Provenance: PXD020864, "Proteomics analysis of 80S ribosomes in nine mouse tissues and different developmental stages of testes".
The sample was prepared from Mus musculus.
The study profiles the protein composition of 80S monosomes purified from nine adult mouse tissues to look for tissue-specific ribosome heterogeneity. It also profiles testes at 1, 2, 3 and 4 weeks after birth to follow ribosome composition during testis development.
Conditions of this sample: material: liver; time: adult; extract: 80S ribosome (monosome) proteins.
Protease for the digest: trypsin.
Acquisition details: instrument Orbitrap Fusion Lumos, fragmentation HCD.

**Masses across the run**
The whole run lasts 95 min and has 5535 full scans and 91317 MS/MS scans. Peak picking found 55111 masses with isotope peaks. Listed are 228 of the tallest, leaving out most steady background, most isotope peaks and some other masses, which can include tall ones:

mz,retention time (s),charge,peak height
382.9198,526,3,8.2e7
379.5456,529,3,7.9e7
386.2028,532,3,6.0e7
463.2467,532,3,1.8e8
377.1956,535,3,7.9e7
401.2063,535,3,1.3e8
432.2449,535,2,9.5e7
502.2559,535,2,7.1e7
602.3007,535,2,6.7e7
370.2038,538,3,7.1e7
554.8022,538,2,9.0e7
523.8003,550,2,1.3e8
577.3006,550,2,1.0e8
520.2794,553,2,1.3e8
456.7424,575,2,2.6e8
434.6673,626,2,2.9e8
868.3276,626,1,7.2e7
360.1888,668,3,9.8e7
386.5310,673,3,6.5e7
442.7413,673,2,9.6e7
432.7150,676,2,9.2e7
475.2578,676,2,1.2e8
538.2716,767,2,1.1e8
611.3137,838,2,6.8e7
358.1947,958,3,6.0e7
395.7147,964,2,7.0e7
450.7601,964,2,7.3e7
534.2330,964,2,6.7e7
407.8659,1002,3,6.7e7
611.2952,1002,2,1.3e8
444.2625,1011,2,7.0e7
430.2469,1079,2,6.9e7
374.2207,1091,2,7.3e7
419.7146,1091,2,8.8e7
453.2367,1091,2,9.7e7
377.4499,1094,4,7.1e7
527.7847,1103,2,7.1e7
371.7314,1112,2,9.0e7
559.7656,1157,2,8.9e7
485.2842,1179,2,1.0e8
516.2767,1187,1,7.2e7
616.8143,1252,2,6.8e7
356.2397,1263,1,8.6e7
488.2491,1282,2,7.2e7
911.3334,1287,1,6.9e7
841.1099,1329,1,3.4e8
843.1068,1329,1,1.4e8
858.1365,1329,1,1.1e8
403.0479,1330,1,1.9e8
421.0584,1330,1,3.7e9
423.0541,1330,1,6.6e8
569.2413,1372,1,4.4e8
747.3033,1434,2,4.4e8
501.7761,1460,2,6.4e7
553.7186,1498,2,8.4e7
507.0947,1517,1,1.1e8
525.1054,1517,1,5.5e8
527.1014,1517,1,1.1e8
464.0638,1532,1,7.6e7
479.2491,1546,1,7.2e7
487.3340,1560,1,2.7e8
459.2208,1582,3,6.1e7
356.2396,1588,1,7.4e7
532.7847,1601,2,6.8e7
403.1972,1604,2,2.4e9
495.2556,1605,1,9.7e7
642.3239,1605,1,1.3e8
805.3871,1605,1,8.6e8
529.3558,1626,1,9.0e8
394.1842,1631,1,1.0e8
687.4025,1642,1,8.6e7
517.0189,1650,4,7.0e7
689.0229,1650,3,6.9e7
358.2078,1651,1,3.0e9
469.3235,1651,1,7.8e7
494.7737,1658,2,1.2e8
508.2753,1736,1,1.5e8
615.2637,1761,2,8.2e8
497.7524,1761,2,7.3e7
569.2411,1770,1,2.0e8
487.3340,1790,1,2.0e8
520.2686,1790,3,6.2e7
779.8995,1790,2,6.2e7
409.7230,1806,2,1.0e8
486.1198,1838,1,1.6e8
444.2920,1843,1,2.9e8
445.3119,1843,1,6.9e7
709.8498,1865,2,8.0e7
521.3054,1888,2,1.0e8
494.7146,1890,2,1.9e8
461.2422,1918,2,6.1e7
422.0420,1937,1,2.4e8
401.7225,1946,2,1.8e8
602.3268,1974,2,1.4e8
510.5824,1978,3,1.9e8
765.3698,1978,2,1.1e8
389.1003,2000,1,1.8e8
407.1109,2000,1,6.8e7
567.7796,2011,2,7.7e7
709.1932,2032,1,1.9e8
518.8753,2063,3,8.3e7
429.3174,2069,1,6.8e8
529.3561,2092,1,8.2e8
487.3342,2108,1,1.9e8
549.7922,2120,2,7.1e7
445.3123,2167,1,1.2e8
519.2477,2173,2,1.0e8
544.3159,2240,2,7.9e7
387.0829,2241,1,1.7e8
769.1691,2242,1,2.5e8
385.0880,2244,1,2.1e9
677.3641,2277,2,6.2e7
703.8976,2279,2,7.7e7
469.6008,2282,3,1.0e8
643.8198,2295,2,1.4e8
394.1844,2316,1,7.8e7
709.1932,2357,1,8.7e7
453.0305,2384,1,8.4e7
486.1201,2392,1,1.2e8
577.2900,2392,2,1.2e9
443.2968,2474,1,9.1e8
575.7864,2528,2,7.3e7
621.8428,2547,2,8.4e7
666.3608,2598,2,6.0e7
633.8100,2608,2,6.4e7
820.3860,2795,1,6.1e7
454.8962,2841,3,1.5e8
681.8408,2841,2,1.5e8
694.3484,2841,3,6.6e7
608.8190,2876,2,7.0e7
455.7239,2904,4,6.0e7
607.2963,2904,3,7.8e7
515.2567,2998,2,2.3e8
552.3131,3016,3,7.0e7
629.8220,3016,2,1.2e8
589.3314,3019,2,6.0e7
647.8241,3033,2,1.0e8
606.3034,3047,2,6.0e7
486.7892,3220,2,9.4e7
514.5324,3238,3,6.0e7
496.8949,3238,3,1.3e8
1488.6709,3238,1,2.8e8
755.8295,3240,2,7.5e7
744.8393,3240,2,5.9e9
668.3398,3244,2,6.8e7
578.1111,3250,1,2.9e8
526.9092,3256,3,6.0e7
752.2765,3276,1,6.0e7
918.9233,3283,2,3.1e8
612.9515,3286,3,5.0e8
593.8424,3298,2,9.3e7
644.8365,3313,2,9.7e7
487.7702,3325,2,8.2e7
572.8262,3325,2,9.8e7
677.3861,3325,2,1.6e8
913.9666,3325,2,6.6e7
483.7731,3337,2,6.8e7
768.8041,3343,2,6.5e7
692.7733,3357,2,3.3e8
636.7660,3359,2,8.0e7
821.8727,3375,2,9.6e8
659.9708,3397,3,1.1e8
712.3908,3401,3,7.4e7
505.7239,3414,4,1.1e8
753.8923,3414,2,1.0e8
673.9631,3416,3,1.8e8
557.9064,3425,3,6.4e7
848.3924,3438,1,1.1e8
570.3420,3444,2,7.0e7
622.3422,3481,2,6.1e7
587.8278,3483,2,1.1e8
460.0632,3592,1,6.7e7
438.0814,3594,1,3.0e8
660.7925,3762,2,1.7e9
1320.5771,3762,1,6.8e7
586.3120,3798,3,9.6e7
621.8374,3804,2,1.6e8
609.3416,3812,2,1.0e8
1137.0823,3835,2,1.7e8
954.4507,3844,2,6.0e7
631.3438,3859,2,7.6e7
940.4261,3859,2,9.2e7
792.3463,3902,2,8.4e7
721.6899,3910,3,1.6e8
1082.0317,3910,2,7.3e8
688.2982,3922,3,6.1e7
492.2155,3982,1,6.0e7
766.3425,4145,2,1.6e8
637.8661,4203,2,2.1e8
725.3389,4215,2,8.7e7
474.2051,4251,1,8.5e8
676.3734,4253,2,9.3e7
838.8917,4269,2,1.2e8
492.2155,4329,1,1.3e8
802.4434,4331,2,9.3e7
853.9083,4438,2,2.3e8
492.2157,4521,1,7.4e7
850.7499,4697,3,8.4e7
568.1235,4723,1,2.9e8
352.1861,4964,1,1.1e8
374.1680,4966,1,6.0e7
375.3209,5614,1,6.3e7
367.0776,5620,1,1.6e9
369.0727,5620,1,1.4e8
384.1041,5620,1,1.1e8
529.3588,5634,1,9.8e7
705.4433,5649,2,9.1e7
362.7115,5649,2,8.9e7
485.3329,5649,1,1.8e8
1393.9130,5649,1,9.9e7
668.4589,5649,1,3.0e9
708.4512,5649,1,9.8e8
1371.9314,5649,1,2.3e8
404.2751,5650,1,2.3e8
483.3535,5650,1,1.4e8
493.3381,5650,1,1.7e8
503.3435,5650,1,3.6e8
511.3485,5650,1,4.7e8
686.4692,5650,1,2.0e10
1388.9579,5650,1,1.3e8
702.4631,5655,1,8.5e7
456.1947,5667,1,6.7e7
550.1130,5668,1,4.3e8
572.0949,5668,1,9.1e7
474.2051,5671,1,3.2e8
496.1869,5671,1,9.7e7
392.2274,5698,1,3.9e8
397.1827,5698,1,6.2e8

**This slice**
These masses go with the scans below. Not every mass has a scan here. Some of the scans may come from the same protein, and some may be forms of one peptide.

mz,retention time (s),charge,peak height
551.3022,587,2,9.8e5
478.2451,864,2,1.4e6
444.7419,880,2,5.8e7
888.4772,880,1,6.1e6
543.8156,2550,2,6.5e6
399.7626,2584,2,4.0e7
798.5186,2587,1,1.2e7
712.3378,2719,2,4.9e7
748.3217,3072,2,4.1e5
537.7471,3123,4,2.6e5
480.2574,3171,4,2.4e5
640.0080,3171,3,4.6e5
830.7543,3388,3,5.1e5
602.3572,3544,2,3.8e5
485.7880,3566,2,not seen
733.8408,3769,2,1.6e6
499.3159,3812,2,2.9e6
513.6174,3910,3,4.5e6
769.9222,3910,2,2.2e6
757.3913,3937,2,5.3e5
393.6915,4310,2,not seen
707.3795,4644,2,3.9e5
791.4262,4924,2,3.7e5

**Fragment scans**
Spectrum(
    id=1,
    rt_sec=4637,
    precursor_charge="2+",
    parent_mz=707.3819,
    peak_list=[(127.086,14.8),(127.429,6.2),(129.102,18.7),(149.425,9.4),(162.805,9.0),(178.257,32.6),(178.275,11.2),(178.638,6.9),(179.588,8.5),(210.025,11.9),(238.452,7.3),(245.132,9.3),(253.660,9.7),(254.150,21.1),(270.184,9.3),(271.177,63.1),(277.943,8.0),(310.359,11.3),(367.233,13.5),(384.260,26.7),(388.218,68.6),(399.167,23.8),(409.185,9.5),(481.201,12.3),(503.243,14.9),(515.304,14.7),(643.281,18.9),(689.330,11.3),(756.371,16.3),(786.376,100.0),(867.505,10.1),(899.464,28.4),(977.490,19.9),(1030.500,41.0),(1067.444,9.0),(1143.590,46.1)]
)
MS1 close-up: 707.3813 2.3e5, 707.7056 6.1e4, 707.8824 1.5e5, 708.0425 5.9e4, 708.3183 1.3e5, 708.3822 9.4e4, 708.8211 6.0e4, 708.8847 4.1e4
Peaks accounted for:
  786.376 y7+
  388.218 y4+
  271.177 b2+
  1143.590 y10+
  1030.500 y9+
  899.464 y8+
  384.260 b3+
  399.167 PWD internal
  254.150 b2-NH3+
  129.102 y1-H2O+
  503.243 y5+
  515.304 b4+
  367.233 b3-NH3+
  689.330 y6+
  245.132 IM internal
First choice: VK(+43.01)IMLPWDPSGK
Probability correct: 0.85
Protein: Small ribosomal subunit protein uS3 (Rps3, P62908)

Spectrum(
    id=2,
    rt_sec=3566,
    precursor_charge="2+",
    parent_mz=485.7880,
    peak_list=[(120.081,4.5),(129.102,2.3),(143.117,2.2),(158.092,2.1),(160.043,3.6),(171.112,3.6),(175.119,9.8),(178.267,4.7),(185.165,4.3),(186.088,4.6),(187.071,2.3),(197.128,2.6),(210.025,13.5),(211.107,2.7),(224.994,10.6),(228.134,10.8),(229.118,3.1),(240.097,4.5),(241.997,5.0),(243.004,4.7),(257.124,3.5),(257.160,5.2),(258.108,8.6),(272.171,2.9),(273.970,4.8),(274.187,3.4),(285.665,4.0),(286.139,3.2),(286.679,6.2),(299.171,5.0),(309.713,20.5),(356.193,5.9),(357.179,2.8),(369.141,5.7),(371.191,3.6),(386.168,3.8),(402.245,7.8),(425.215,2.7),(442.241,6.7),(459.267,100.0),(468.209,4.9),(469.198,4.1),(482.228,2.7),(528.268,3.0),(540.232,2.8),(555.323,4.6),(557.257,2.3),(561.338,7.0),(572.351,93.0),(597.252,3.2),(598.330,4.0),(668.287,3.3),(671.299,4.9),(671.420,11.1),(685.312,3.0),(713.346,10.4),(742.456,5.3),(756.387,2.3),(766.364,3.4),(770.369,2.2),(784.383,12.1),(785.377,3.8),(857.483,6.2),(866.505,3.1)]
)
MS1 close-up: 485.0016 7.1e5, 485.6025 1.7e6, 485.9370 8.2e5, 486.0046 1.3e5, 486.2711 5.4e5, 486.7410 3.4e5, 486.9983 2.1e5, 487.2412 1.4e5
Peaks accounted for:
  459.267 y4+
  572.351 y5+
  671.420 y6+
  228.134 QV internal
  175.119 y1+
  402.245 y3+
  442.241 y4-NH3+
  857.483 y8+
  286.679 y5++
  742.456 y7+
  257.160 y2-NH3+
  299.171 IGQ internal
  555.323 y5-NH3+
  186.088 GQ internal
  171.112 AV internal
  274.187 y2+
  286.139 DAV internal
  229.118 b2+
  211.107 b2-H2O+
  187.071 DA internal
  143.117 AV-CO internal
  158.092 y1-NH3+
First choice: IDAVIGQVR
Probability correct: 0.99
Protein: Cytochrome P450 2D10 (Cyp2d10, P24456)

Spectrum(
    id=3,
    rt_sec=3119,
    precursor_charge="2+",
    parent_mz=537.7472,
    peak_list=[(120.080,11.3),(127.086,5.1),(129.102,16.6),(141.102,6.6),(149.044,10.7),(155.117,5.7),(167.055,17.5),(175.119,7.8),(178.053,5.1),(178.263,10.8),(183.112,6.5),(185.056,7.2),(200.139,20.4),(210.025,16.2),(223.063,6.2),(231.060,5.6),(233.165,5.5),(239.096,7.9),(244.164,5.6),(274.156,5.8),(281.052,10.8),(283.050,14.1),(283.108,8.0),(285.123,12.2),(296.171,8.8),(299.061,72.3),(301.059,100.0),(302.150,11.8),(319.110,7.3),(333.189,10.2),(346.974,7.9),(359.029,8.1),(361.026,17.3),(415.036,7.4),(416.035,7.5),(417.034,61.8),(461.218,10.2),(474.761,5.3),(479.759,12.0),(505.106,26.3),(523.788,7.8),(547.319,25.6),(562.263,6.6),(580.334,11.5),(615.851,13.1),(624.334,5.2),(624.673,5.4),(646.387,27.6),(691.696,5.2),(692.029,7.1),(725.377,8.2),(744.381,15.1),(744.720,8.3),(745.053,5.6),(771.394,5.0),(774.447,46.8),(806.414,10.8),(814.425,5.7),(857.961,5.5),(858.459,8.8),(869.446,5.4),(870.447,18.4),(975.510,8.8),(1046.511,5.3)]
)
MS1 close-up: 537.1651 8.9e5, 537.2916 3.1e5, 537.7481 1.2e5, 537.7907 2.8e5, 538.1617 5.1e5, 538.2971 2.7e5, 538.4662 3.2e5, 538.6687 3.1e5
Peaks accounted for: no assignments
First choice: unassigned

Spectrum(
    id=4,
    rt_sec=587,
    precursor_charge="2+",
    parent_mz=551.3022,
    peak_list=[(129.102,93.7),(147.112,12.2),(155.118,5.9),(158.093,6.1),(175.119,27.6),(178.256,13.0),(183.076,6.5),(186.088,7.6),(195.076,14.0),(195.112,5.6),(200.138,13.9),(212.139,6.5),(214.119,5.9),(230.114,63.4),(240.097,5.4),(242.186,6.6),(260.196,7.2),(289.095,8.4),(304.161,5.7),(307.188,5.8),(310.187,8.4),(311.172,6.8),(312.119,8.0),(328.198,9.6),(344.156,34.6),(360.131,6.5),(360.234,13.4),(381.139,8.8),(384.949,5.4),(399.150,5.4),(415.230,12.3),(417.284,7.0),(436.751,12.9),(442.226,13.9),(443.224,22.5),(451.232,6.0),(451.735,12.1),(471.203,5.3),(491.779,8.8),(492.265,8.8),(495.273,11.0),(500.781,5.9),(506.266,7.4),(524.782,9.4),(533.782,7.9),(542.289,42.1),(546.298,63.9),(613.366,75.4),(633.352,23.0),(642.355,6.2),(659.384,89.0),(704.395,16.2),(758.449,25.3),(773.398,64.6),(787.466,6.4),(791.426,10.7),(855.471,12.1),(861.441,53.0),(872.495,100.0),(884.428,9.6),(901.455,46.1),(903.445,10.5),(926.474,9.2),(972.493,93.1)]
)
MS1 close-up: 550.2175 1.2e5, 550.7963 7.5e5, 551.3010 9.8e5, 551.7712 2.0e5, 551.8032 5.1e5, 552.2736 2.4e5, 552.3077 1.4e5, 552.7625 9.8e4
Peaks accounted for:
  872.495 y8+
  659.384 y6+
  546.298 y5+
  230.114 b2+
  344.156 b3+
  175.119 y1+
  758.449 y7+
  443.224 b4+
  360.234 y3+
  436.751 y8++
  415.230 a4+
  855.471 y8-NH3+
  491.779 y9-H2O++
  492.265 y9-NH3++
  642.355 y6-NH3+
  158.093 y1-NH3+
  214.119 NV internal
  500.781 y9++
First choice: TQNVLGEKGR
Probability correct: 0.99
Protein: Small ribosomal subunit protein uS3 (Rps3, P62908)
Likely interfering peptide: KAQC(+57.02)PIVER (2+, m/z 550.80): b2+ 200.138, y2+ 304.161, b3+ 328.198, y5+ 613.366, y6+ 773.398, y7+ 901.455, b8+ 926.474, y8+ 972.493

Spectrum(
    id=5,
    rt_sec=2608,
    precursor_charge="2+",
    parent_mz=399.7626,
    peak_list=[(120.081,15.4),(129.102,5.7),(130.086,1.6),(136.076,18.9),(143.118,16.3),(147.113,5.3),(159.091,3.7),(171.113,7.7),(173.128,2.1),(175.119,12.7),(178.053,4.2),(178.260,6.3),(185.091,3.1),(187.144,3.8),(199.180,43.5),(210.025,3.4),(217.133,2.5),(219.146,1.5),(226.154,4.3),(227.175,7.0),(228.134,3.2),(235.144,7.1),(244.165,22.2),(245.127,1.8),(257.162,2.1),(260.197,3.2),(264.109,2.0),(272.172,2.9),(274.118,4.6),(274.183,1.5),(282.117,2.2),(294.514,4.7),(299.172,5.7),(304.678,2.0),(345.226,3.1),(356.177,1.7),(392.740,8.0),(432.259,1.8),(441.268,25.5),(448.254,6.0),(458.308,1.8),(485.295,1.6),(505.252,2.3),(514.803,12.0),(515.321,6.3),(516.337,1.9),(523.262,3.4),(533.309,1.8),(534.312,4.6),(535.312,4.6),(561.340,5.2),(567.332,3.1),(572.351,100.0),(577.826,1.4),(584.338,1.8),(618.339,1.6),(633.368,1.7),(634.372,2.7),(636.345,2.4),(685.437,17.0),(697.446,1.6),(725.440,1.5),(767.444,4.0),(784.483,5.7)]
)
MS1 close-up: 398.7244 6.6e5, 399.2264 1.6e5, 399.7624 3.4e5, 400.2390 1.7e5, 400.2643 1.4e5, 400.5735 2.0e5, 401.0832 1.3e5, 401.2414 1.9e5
Peaks accounted for:
  572.351 y6+
  199.180 a2+
  685.437 y7+
  143.118 LG-CO internal
  175.119 y1+
  171.113 LG internal
  227.175 b2+
  515.321 y5+
  299.172 GGLA internal
  228.134 LGG internal
  345.226 y3+
  257.162 y2-NH3+
  458.308 y4+
  274.183 y2+
First choice: LLGGLAVR
Probability correct: 0.99
Protein: Small ribosomal subunit protein uS3 (Rps3, P62908)

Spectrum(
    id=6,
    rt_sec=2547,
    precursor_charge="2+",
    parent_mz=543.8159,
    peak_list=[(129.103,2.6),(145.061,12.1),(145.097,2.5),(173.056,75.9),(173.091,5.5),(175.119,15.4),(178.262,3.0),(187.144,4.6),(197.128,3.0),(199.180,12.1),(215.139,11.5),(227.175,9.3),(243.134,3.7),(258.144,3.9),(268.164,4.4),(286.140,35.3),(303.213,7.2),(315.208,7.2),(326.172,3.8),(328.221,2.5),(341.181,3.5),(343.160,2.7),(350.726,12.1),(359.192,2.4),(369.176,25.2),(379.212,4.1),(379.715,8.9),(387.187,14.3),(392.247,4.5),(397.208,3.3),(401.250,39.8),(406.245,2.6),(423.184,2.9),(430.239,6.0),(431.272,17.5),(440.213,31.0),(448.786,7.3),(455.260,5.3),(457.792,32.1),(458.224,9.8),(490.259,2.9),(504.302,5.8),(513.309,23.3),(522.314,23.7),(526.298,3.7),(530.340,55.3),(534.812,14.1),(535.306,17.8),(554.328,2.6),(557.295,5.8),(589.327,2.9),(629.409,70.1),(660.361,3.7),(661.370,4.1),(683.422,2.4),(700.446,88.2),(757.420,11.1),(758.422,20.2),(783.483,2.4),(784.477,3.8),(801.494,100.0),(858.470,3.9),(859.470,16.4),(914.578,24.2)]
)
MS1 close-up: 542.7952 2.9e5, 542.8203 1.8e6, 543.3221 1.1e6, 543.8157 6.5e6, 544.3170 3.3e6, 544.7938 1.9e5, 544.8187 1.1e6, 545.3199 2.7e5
Peaks accounted for:
  801.494 y7+
  700.446 y6+
  173.056 b1+
  629.409 y5+
  530.340 y4+
  401.250 y7++
  286.140 b2+
  457.792 y8++
  440.213 b4-H2O+
  369.176 b3-H2O+
  914.578 y8+
  513.309 y4-NH3+
  535.306 p-NH3++
  431.272 y3+
  175.119 y1+
  387.187 b3+
  534.812 p-H2O++
  350.726 y6++
  145.061 a1+
  215.139 LT internal
  458.224 b4+
  448.786 y8-H2O++
  315.208 y5++
  303.213 y2+
  557.295 b5+
  173.091 TA internal
  187.144 LT-CO internal
  392.247 y7-H2O++
  258.144 a2+
  197.128 LT-H2O internal
  145.097 TA-CO internal
  783.483 y7-H2O+
  359.192 a3+
  683.422 y6-NH3+
First choice: (+43.01)-ELTAVVQKR
Probability correct: 0.90
Protein: Small ribosomal subunit protein uS3 (Rps3, P62908)

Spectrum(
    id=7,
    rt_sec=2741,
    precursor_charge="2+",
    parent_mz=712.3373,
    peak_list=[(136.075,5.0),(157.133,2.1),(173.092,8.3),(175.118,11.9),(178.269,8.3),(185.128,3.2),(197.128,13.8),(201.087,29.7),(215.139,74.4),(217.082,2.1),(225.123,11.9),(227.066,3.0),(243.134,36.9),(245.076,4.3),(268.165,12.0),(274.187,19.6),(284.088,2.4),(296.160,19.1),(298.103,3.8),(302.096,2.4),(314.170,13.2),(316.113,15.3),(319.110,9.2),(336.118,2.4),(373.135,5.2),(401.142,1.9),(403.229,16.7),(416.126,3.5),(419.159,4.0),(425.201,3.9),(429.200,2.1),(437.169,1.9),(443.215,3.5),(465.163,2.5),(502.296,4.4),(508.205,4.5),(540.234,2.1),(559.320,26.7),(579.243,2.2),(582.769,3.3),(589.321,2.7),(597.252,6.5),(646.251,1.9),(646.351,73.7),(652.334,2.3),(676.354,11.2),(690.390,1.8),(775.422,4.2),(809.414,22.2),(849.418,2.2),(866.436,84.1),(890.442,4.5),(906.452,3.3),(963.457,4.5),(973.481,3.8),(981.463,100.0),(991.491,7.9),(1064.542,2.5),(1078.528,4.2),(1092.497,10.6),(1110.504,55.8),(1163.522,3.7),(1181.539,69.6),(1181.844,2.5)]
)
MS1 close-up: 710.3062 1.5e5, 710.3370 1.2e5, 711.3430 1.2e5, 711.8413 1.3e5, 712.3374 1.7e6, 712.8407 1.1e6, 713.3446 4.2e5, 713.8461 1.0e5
Peaks accounted for:
  981.463 y9+
  866.436 y8+
  215.139 a2+
  646.351 y6+
  1181.539 y11+
  1110.504 y10+
  243.134 b2+
  201.087 AE internal
  559.320 y5+
  809.414 y7+
  274.187 y2+
  296.160 b3-H2O+
  403.229 y3+
  316.113 AED internal
  314.170 b3+
  175.118 y1+
  225.123 b2-H2O+
  1092.497 y10-H2O+
  173.092 AE-CO internal
  597.252 b6-H2O+
  373.135 AEDG internal
  136.075 imm(Y)
  963.457 y9-H2O+
  502.296 y4+
  245.076 ED internal
  425.201 b4-H2O+
  298.103 AED-H2O internal
  1163.522 y11-H2O+
  443.215 b4+
  185.128 LA internal
  227.066 ED-H2O internal
  465.163 EDGY internal
  302.096 EDG internal
  336.118 DGY internal
  284.088 EDG-H2O internal
  217.082 ED-CO internal
  540.234 b5-H2O+
  157.133 LA-CO internal
  429.200 LAED internal
First choice: ELAEDGYSGVEVR
Probability correct: 0.99
Protein: Small ribosomal subunit protein uS3 (Rps3, P62908)

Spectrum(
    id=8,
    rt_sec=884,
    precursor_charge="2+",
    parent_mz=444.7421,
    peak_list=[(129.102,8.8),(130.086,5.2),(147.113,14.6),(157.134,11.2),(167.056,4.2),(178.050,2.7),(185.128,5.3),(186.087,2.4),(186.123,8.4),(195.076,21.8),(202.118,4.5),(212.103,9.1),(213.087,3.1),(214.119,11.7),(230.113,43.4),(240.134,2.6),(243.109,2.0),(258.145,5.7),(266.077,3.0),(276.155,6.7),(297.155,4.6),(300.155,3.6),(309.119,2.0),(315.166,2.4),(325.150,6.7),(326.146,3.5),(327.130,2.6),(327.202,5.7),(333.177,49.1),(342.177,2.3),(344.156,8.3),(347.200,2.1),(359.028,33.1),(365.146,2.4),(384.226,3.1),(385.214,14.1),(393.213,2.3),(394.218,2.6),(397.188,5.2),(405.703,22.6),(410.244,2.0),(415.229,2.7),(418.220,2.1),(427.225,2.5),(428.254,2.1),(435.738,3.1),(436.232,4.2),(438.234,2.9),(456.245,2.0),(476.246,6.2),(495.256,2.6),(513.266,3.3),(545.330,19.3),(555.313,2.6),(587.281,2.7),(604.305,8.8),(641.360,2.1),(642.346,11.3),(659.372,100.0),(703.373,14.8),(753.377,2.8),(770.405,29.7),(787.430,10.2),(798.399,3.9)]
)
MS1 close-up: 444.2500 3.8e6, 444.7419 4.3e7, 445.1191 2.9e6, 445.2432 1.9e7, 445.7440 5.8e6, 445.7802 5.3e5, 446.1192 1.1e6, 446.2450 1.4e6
Compared with scan 4, this peptide measures about 213.12 Da lighter. Recurring here: scan 4's b2+ and b3+. Shifted by that mass, divided by the ion's charge: that scan's y3+ to 147.113 (y1+ here), y5+ to 333.177 (y3+ here), y7+ to 545.330 (y5+ here), y8+ to 659.372 (y6+ here), y9++ to 394.218 (y7++ here).
Peaks accounted for:
  659.372 y6+
  333.177 y3+
  230.113 b2+
  770.405 y7-NH3+
  545.330 y5+
  147.113 y1+
  385.214 y7-H2O++
  214.119 NV internal
  642.346 y6-NH3+
  787.430 y7+
  212.103 b2-H2O+
  129.102 y1-H2O+
  186.123 NV-CO internal
  344.156 b3+
  276.155 y2+
  258.145 y2-H2O+
  327.202 NVL internal
  130.086 y1-NH3+
  202.118 a2+
  436.232 p-NH3++
  300.155 LGE internal
  326.146 b3-H2O+
  384.226 NVLG internal
  213.087 b2-NH3+
  435.738 p-H2O++
  327.130 b3-NH3+
  394.218 y7++
  315.166 y3-H2O+
  342.177 QNV internal
  641.360 y6-H2O+
  428.254 y4-H2O+
  243.109 QN internal
First choice: TQNVLGEK
Probability correct: 0.99
Protein: Small ribosomal subunit protein uS3 (Rps3, P62908)

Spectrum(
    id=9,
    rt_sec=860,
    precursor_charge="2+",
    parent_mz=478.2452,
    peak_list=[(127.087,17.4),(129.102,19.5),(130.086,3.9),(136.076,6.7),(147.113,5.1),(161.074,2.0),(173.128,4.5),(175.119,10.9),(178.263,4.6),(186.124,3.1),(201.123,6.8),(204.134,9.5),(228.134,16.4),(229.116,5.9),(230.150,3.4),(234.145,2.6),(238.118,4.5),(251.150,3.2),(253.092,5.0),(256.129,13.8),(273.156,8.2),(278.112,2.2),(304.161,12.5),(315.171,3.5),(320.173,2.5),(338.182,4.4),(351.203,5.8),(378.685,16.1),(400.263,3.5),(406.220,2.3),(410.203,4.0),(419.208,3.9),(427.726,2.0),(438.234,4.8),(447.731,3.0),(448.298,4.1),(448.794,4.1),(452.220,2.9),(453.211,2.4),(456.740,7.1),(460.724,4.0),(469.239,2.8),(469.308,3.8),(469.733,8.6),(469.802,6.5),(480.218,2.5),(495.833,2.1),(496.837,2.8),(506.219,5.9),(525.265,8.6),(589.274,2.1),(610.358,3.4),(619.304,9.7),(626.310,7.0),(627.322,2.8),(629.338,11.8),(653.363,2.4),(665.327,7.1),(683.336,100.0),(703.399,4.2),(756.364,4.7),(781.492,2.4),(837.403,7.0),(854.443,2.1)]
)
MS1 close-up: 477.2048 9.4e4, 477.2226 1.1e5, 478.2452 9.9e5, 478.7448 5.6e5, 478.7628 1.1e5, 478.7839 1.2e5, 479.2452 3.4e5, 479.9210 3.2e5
Peaks accounted for:
  129.102 y1-H2O+
  469.733 p-NH3++
  147.113 y1+
  253.092 b2+
  703.399 y6+
  130.086 y1-NH3+
  469.239 p-H2O++
  234.145 y2+
  480.218 b4+
First choice: DHNIELSK
Probability correct: 0.90
Protein: Bifunctional heparan sulfate N-deacetylase/N-sulfotransferase 1 (Ndst1, Q3UHN9)
Likely interfering peptide: SIHLSDER (2+, m/z 478.74): y1+ 175.119, b2+ 201.123, y2+ 304.161, b3+ 338.182, y4+ 506.219, y5+ 619.304, y6+ 756.364

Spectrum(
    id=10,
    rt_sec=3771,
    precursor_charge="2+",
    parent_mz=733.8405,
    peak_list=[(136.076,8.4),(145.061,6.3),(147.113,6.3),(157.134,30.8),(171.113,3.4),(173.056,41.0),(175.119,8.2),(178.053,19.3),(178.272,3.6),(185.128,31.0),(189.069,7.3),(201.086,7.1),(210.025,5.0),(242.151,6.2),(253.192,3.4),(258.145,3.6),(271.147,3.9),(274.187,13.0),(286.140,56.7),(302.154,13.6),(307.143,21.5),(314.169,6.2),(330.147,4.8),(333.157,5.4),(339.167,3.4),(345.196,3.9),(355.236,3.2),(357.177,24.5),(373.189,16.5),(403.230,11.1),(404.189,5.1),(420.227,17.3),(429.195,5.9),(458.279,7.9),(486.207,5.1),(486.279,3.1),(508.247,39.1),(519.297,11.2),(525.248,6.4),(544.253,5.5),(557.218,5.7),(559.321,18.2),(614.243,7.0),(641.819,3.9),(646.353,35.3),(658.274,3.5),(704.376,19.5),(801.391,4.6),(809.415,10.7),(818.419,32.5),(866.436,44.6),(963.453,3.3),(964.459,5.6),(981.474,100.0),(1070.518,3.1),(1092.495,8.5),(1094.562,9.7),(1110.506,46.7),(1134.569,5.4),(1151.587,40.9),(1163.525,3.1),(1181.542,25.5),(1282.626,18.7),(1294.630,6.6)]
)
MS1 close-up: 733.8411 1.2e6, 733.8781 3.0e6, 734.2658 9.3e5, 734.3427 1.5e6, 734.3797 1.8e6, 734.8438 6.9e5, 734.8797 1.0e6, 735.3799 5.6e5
Against scan 7, this peptide measures about 43.01 Da heavier. Recurring here: that scan's y2+, y3+, y5+, y6+, y7+, y8+, y10+ and y11+. Shifted by that mass: scan 7's b2+ to 286.140, b3+ to 357.177.
Peaks accounted for:
  286.140 b2+
  1110.506 y10+
  866.436 y8+
  173.056 b1+
  646.353 y6+
  185.128 LA internal
  157.134 LA-CO internal
  1181.542 y11+
  357.177 b3+
  559.321 y5+
  274.187 y2+
  403.230 y3+
  809.415 y7+
  1092.495 y10-H2O+
  136.076 imm(Y)
  175.119 y1+
  201.086 AE internal
  1294.630 y12+
  145.061 a1+
  314.169 LAE internal
  429.195 LAED internal
  258.145 a2+
  658.274 b6+
  339.167 b3-H2O+
  963.453 y9-H2O+
  1163.525 y11-H2O+
First choice: (+43.01)-ELAEDGYSGVEVR
Probability correct: 0.90
Protein: Small ribosomal subunit protein uS3 (Rps3, P62908)

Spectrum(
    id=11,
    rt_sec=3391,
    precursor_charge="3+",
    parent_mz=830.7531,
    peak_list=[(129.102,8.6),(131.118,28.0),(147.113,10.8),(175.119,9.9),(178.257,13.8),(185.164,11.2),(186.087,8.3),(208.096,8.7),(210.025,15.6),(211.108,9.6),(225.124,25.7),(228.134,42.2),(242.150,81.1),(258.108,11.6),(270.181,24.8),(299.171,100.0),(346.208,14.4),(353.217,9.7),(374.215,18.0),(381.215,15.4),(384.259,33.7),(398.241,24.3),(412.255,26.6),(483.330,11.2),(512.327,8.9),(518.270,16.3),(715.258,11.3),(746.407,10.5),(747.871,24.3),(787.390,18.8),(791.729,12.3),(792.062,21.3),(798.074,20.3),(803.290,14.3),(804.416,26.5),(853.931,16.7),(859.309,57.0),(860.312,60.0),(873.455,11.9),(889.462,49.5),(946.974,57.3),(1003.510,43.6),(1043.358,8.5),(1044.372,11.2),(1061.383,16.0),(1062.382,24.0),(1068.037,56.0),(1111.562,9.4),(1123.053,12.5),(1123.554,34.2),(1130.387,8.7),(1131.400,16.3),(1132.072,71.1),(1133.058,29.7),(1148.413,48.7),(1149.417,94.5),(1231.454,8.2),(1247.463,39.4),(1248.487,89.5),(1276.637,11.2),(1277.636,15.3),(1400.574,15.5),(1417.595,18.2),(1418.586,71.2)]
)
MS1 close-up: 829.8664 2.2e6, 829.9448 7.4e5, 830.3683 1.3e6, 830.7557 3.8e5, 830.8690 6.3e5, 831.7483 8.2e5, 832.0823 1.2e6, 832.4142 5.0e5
Peaks accounted for:
  299.171 IGQ internal
  1132.072 y20++
  946.974 y17++
  1068.037 y19++
  889.462 y16++
  1003.510 y18++
  228.134 b2+
  1123.554 y20-NH3++
  804.416 y14++
  270.181 VIG internal
  398.241 VIGQ internal
  747.871 y13++
  374.215 y3+
  853.931 y15++
  1123.053 b20++
  175.119 y1+
  211.108 b2-NH3+
First choice: VQQEIDAVIGQVRHPEMADQAR
Probability correct: 0.99
Protein: Cytochrome P450 2D10 (Cyp2d10, P24456)

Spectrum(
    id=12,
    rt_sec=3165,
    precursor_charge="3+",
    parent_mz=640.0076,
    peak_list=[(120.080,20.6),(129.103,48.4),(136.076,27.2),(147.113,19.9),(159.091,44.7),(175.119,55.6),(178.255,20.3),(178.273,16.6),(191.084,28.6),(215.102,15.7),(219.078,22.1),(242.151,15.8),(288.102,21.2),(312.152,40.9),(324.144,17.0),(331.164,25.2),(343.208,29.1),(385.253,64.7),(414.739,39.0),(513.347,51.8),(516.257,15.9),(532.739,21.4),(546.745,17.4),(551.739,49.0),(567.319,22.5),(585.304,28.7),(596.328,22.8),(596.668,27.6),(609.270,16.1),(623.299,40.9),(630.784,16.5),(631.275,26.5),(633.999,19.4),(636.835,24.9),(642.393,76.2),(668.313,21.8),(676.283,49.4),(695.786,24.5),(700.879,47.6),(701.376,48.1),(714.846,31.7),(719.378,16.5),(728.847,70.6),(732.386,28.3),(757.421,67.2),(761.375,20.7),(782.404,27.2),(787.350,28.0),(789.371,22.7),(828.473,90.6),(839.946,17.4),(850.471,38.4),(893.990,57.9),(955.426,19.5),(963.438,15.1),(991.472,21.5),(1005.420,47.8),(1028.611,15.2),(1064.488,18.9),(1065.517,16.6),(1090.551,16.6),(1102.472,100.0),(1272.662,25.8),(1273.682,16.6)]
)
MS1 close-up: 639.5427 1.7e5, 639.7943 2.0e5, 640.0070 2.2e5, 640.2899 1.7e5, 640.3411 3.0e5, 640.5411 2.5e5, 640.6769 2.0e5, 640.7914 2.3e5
Peaks accounted for:
  828.473 y6+
  642.393 y5+
  757.421 y12++
  385.253 y3+
  893.990 y15++
  175.119 y1+
  513.347 y4+
  701.376 y11++ isotope
  700.879 y11++
  159.091 imm(W)
  414.739 y6++
  850.471 y14++
  191.084 a2+
  596.668 y15+++ isotope
  1272.662 y10+
  636.835 y10++
  596.328 y15+++
  567.319 y14+++
  219.078 b2+
  991.472 b9+
  288.102 b3-H2O+
  761.375 b7+
  633.999 p-H2O+++
  1090.551 b10+
First choice: MSSVLKDETVWEKPLR
Probability correct: 0.99
Protein: Cytochrome P450 2D10 (Cyp2d10, P24456) (or a close relative)

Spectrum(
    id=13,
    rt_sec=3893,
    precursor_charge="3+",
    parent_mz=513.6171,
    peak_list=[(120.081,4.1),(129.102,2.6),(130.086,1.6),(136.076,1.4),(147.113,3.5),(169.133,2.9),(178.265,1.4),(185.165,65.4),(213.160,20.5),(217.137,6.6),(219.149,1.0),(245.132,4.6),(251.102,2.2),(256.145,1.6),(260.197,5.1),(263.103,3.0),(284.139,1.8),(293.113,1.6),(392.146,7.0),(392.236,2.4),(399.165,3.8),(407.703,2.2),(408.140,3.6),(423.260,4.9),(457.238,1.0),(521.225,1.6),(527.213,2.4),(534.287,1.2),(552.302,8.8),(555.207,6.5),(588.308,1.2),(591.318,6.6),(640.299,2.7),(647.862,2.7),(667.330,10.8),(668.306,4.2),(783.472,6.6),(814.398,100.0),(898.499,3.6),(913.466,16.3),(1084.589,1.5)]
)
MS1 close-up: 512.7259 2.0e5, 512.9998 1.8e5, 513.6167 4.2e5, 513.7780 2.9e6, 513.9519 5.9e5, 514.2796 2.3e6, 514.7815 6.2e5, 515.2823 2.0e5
Peaks accounted for:
  783.472 y8+
  591.318 y11++
  217.137 a2+
  245.132 b2+
  898.499 y9+
  147.113 y1+
  647.862 y12++
  129.102 y1-H2O+
  392.236 y8++
  130.086 y1-NH3+
First choice: IMLPWDPSGKIGPK
Probability correct: 0.90
Protein: Small ribosomal subunit protein uS3 (Rps3, P62908)

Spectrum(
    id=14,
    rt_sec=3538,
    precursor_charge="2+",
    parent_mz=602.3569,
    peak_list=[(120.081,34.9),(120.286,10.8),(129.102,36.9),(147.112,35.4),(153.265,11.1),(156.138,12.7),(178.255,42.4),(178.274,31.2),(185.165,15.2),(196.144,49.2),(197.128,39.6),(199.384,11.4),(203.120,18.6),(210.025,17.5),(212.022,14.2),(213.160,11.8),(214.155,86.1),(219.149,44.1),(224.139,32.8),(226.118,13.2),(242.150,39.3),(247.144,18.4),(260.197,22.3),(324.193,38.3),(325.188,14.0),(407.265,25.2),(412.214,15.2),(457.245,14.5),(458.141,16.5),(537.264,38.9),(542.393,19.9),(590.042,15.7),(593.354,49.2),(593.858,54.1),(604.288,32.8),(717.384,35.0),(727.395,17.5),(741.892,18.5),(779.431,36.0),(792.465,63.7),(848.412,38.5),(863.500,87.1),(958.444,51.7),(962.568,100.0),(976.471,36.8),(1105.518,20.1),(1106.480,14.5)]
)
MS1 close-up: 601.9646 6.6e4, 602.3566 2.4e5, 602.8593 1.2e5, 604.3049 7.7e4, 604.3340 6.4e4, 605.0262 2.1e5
Peaks accounted for:
  962.568 y9+
  863.500 y8+
  214.155 a2+
  792.465 y7+
  593.858 p-H2O++ isotope
  593.354 p-H2O++
  242.150 b2+
  324.193 b3-NH3+
  129.102 y1-H2O+
  147.112 y1+
  120.081 imm(F)
  224.139 b2-H2O+
  407.265 y3+
  260.197 y2+
  185.165 IV-CO internal
  213.160 IV internal
First choice: QIVAGTNLFIK
Probability correct: 0.99
Protein: Cystatin-B (Cstb, Q62426)

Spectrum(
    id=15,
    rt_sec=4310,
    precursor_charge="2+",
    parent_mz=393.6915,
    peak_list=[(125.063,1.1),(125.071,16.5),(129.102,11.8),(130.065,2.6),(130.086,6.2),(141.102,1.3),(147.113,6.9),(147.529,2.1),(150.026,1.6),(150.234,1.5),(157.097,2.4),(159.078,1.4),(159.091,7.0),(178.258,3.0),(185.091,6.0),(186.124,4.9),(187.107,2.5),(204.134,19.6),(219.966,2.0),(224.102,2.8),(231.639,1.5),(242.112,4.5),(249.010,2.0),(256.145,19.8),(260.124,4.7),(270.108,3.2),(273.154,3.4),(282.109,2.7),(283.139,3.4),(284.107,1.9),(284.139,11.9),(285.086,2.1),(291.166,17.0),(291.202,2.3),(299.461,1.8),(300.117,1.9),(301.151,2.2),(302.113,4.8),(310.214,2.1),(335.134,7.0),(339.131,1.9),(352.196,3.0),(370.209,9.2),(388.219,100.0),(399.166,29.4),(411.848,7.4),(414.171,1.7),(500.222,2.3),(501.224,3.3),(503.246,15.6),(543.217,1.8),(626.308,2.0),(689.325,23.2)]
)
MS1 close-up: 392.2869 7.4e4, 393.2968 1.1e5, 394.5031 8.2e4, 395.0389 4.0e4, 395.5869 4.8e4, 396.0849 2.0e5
Against scan 1, the neutral mass is about 627.38 Da lighter. Recurring here: that scan's y4+, y5+ and y6+.
Peaks accounted for:
  388.219 y4+
  399.166 b3+
  689.325 y6+
  256.145 a2+
  204.134 y2+
  291.166 y3+
  503.246 y5+
  284.139 b2+
  129.102 y1-H2O+
  370.209 y4-H2O+
  159.091 imm(W)
  147.113 y1+
  130.086 y1-NH3+
  185.091 PS internal
  186.124 y2-H2O+
  302.113 WD internal
  242.112 PSG internal
  273.154 y3-H2O+
  224.102 PSG-H2O internal
  282.109 DPS-H2O internal
  187.107 y2-NH3+
  157.097 PS-CO internal
  300.117 DPS internal
First choice: PWDPSGK
Probability correct: 0.99
Protein: Small ribosomal subunit protein uS3 (Rps3, P62908)

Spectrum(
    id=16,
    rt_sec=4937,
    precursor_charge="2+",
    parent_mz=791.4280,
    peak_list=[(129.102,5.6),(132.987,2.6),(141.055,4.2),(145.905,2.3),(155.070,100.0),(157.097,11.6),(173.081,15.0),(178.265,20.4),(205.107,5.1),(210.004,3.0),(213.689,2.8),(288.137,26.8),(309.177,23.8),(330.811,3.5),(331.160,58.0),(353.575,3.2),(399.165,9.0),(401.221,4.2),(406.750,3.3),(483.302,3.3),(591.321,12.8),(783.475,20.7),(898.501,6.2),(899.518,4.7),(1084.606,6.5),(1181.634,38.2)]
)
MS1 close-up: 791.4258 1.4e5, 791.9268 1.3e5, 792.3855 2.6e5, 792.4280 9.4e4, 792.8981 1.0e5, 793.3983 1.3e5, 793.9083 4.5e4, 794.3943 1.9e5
Peaks accounted for:
  1181.634 y11+
  288.137 b2+
  783.475 y8+
  591.321 y11++
  157.097 b1+
  399.165 PWD internal
  898.501 y9+
  129.102 a1+
  401.221 b3+
First choice: (+43.01)-IMLPWDPSGKIGPK
Probability correct: 0.35
Protein: Small ribosomal subunit protein uS3 (Rps3, P62908), if the peptide is right

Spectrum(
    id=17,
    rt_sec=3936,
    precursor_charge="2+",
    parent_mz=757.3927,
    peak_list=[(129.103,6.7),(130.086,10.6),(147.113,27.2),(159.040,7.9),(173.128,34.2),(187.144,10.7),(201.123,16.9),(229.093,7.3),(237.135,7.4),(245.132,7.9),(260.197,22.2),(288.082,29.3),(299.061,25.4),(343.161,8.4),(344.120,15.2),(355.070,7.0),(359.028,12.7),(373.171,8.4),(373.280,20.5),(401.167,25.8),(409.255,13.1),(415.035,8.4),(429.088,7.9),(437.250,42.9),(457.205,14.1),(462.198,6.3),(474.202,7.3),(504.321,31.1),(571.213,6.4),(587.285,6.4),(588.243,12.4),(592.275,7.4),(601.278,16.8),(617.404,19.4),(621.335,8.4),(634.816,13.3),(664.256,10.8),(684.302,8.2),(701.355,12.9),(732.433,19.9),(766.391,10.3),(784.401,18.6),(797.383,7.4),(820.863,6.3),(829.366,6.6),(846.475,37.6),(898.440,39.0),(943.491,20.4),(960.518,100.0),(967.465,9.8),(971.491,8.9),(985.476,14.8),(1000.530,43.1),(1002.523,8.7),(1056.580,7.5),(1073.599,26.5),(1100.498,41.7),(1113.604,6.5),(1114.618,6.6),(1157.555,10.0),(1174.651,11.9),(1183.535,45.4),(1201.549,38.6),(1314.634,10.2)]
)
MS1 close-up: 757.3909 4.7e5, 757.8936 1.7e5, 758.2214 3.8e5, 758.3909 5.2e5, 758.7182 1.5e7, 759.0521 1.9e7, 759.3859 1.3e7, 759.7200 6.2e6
Peaks accounted for:
  1000.530 y9+
  288.082 b2+
  147.113 y1+
  401.167 b3+
  130.086 y1-NH3+
  373.171 a3+
  159.040 b1+
  129.103 y1-H2O+
  1113.604 y10+
First choice: (+43.01)-DEILPTTPISEQK
Probability correct: 0.20
Alternatives: ISEQFTAMFRRK (confidence 0.15)
The fragments do not clearly separate these candidates.
Protein: Small ribosomal subunit protein uS3 (Rps3, P62908), if the peptide is right

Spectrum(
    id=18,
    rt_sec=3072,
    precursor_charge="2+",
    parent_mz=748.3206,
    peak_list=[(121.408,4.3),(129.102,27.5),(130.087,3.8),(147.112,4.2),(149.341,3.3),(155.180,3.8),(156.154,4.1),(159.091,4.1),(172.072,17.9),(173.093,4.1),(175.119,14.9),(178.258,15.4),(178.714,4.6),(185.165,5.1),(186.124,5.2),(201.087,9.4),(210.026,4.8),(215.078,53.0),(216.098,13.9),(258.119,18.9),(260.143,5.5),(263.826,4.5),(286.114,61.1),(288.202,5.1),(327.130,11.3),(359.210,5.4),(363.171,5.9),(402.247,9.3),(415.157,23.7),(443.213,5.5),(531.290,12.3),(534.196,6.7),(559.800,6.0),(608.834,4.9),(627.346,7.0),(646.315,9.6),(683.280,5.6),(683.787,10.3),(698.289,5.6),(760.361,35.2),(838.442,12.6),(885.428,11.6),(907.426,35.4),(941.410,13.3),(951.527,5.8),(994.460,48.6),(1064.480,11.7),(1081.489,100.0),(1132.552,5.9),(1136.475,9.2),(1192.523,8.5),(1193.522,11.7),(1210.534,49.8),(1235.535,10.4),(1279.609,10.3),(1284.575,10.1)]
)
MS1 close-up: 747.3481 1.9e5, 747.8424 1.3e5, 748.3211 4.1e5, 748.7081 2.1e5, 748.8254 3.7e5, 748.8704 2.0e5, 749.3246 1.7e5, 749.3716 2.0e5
Peaks accounted for:
  1081.489 y9+
  286.114 b3+
  215.078 b2+
  1210.534 y10+
  994.460 y8+
  907.426 y7+
  760.361 y6+
  415.157 b4+
  258.119 a3+
  175.119 y1+
  531.290 y4+
  1193.522 y10-H2O+ isotope
  646.315 y5+
  201.087 AE internal
  402.247 y3+
  1192.523 y10-H2O+
  288.202 y2+
  173.093 AE-CO internal
First choice: (+43.01)-GNAESSFNDENLR
Probability correct: 0.90
Protein: Cytochrome P450 2D10 (Cyp2d10, P24456)

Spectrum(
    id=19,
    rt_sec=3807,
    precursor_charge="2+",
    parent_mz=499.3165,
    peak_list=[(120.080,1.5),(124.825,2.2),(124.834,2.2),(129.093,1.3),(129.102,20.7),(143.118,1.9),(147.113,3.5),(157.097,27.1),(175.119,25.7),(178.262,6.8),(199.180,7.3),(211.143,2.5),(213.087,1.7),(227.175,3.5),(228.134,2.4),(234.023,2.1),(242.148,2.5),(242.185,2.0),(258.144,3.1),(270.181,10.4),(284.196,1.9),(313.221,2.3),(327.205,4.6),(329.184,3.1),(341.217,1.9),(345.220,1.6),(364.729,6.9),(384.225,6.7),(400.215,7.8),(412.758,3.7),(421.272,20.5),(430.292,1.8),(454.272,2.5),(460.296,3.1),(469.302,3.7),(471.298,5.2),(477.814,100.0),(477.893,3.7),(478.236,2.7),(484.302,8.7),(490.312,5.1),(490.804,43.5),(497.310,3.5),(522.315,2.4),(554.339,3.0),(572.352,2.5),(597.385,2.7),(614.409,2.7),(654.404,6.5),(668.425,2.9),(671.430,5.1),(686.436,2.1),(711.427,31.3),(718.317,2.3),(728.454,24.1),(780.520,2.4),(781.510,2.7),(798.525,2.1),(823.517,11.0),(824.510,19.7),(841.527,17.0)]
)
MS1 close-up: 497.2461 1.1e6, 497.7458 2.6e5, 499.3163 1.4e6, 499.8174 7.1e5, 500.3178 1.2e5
Peaks accounted for:
  490.804 p-NH3++
  711.427 y7-NH3+
  157.097 b1+
  175.119 y1+
  728.454 y7+
  129.102 a1+
  421.272 y8++
  824.510 y8-NH3+
  841.527 y8+
  823.517 b8+
  270.181 b2+
  484.302 y4-NH3+
  364.729 y7++
  384.225 b4+
  654.404 y6-NH3+
  490.312 p-H2O++
  671.430 y6+
  327.205 b3+
  412.758 y8-NH3++
  497.310 b5+
  614.409 y5+
  597.385 y5-NH3+
  242.148 GLA internal
  228.134 LGG internal
  242.185 a2+
  341.217 LGGL internal
  284.196 LAV internal
  430.292 y3+
First choice: (+43.01)-LLGGLAVRR
Probability correct: 0.90
Protein: Small ribosomal subunit protein uS3 (Rps3, P62908)

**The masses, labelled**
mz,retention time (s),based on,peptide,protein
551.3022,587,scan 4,TQNVLGEKGR,Rps3
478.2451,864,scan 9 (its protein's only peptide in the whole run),DHNIELSK,Ndst1 (rests on one peptide)
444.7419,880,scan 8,TQNVLGEK,Rps3
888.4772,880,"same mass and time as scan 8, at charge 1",TQNVLGEK,Rps3
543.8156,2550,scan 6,(+43.01)-ELTAVVQKR,Rps3
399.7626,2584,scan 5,LLGGLAVR,Rps3
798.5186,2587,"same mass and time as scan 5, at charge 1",LLGGLAVR,Rps3
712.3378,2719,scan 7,ELAEDGYSGVEVR,Rps3
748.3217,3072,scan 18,(+43.01)-GNAESSFNDENLR,Cyp2d10
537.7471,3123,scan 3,unknown,-
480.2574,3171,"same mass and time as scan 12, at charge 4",MSSVLKDETVWEKPLR,Cyp2d10 (or a close relative)
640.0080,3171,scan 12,MSSVLKDETVWEKPLR,Cyp2d10 (or a close relative)
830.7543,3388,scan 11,VQQEIDAVIGQVRHPEMADQAR,Cyp2d10
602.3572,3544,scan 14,QIVAGTNLFIK,Cstb
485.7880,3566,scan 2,IDAVIGQVR,Cyp2d10
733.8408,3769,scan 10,(+43.01)-ELAEDGYSGVEVR,Rps3
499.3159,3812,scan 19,(+43.01)-LLGGLAVRR,Rps3
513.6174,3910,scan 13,IMLPWDPSGKIGPK,Rps3
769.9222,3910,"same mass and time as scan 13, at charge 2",IMLPWDPSGKIGPK,Rps3
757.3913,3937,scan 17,(+43.01)-DEILPTTPISEQK (only a guess),"Rps3, if the peptide is right"
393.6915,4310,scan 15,PWDPSGK,Rps3
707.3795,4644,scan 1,VK(+43.01)IMLPWDPSGK,Rps3
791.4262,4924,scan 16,(+43.01)-IMLPWDPSGKIGPK (only a guess),"Rps3, if the peptide is right"

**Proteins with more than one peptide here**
- Scans 1, 4, 5, 6, 7, 8, 10, 13, 15 and 19: 9 peptides of Small ribosomal subunit protein uS3 (Rps3, P62908). These scans cover residues 28-40, 55-64, 68-76, 109-117 and 186-201 of its 243 residues. Scans 16 and 17 may belong here too.
- Scans 2, 11, 12 and 18: 4 peptides of Cytochrome P450 2D10 (Cyp2d10, P24456). These scans cover residues 287-299, 334-355 and 402-417 of its 504 residues. 1 of the peptides could also come from a close relative.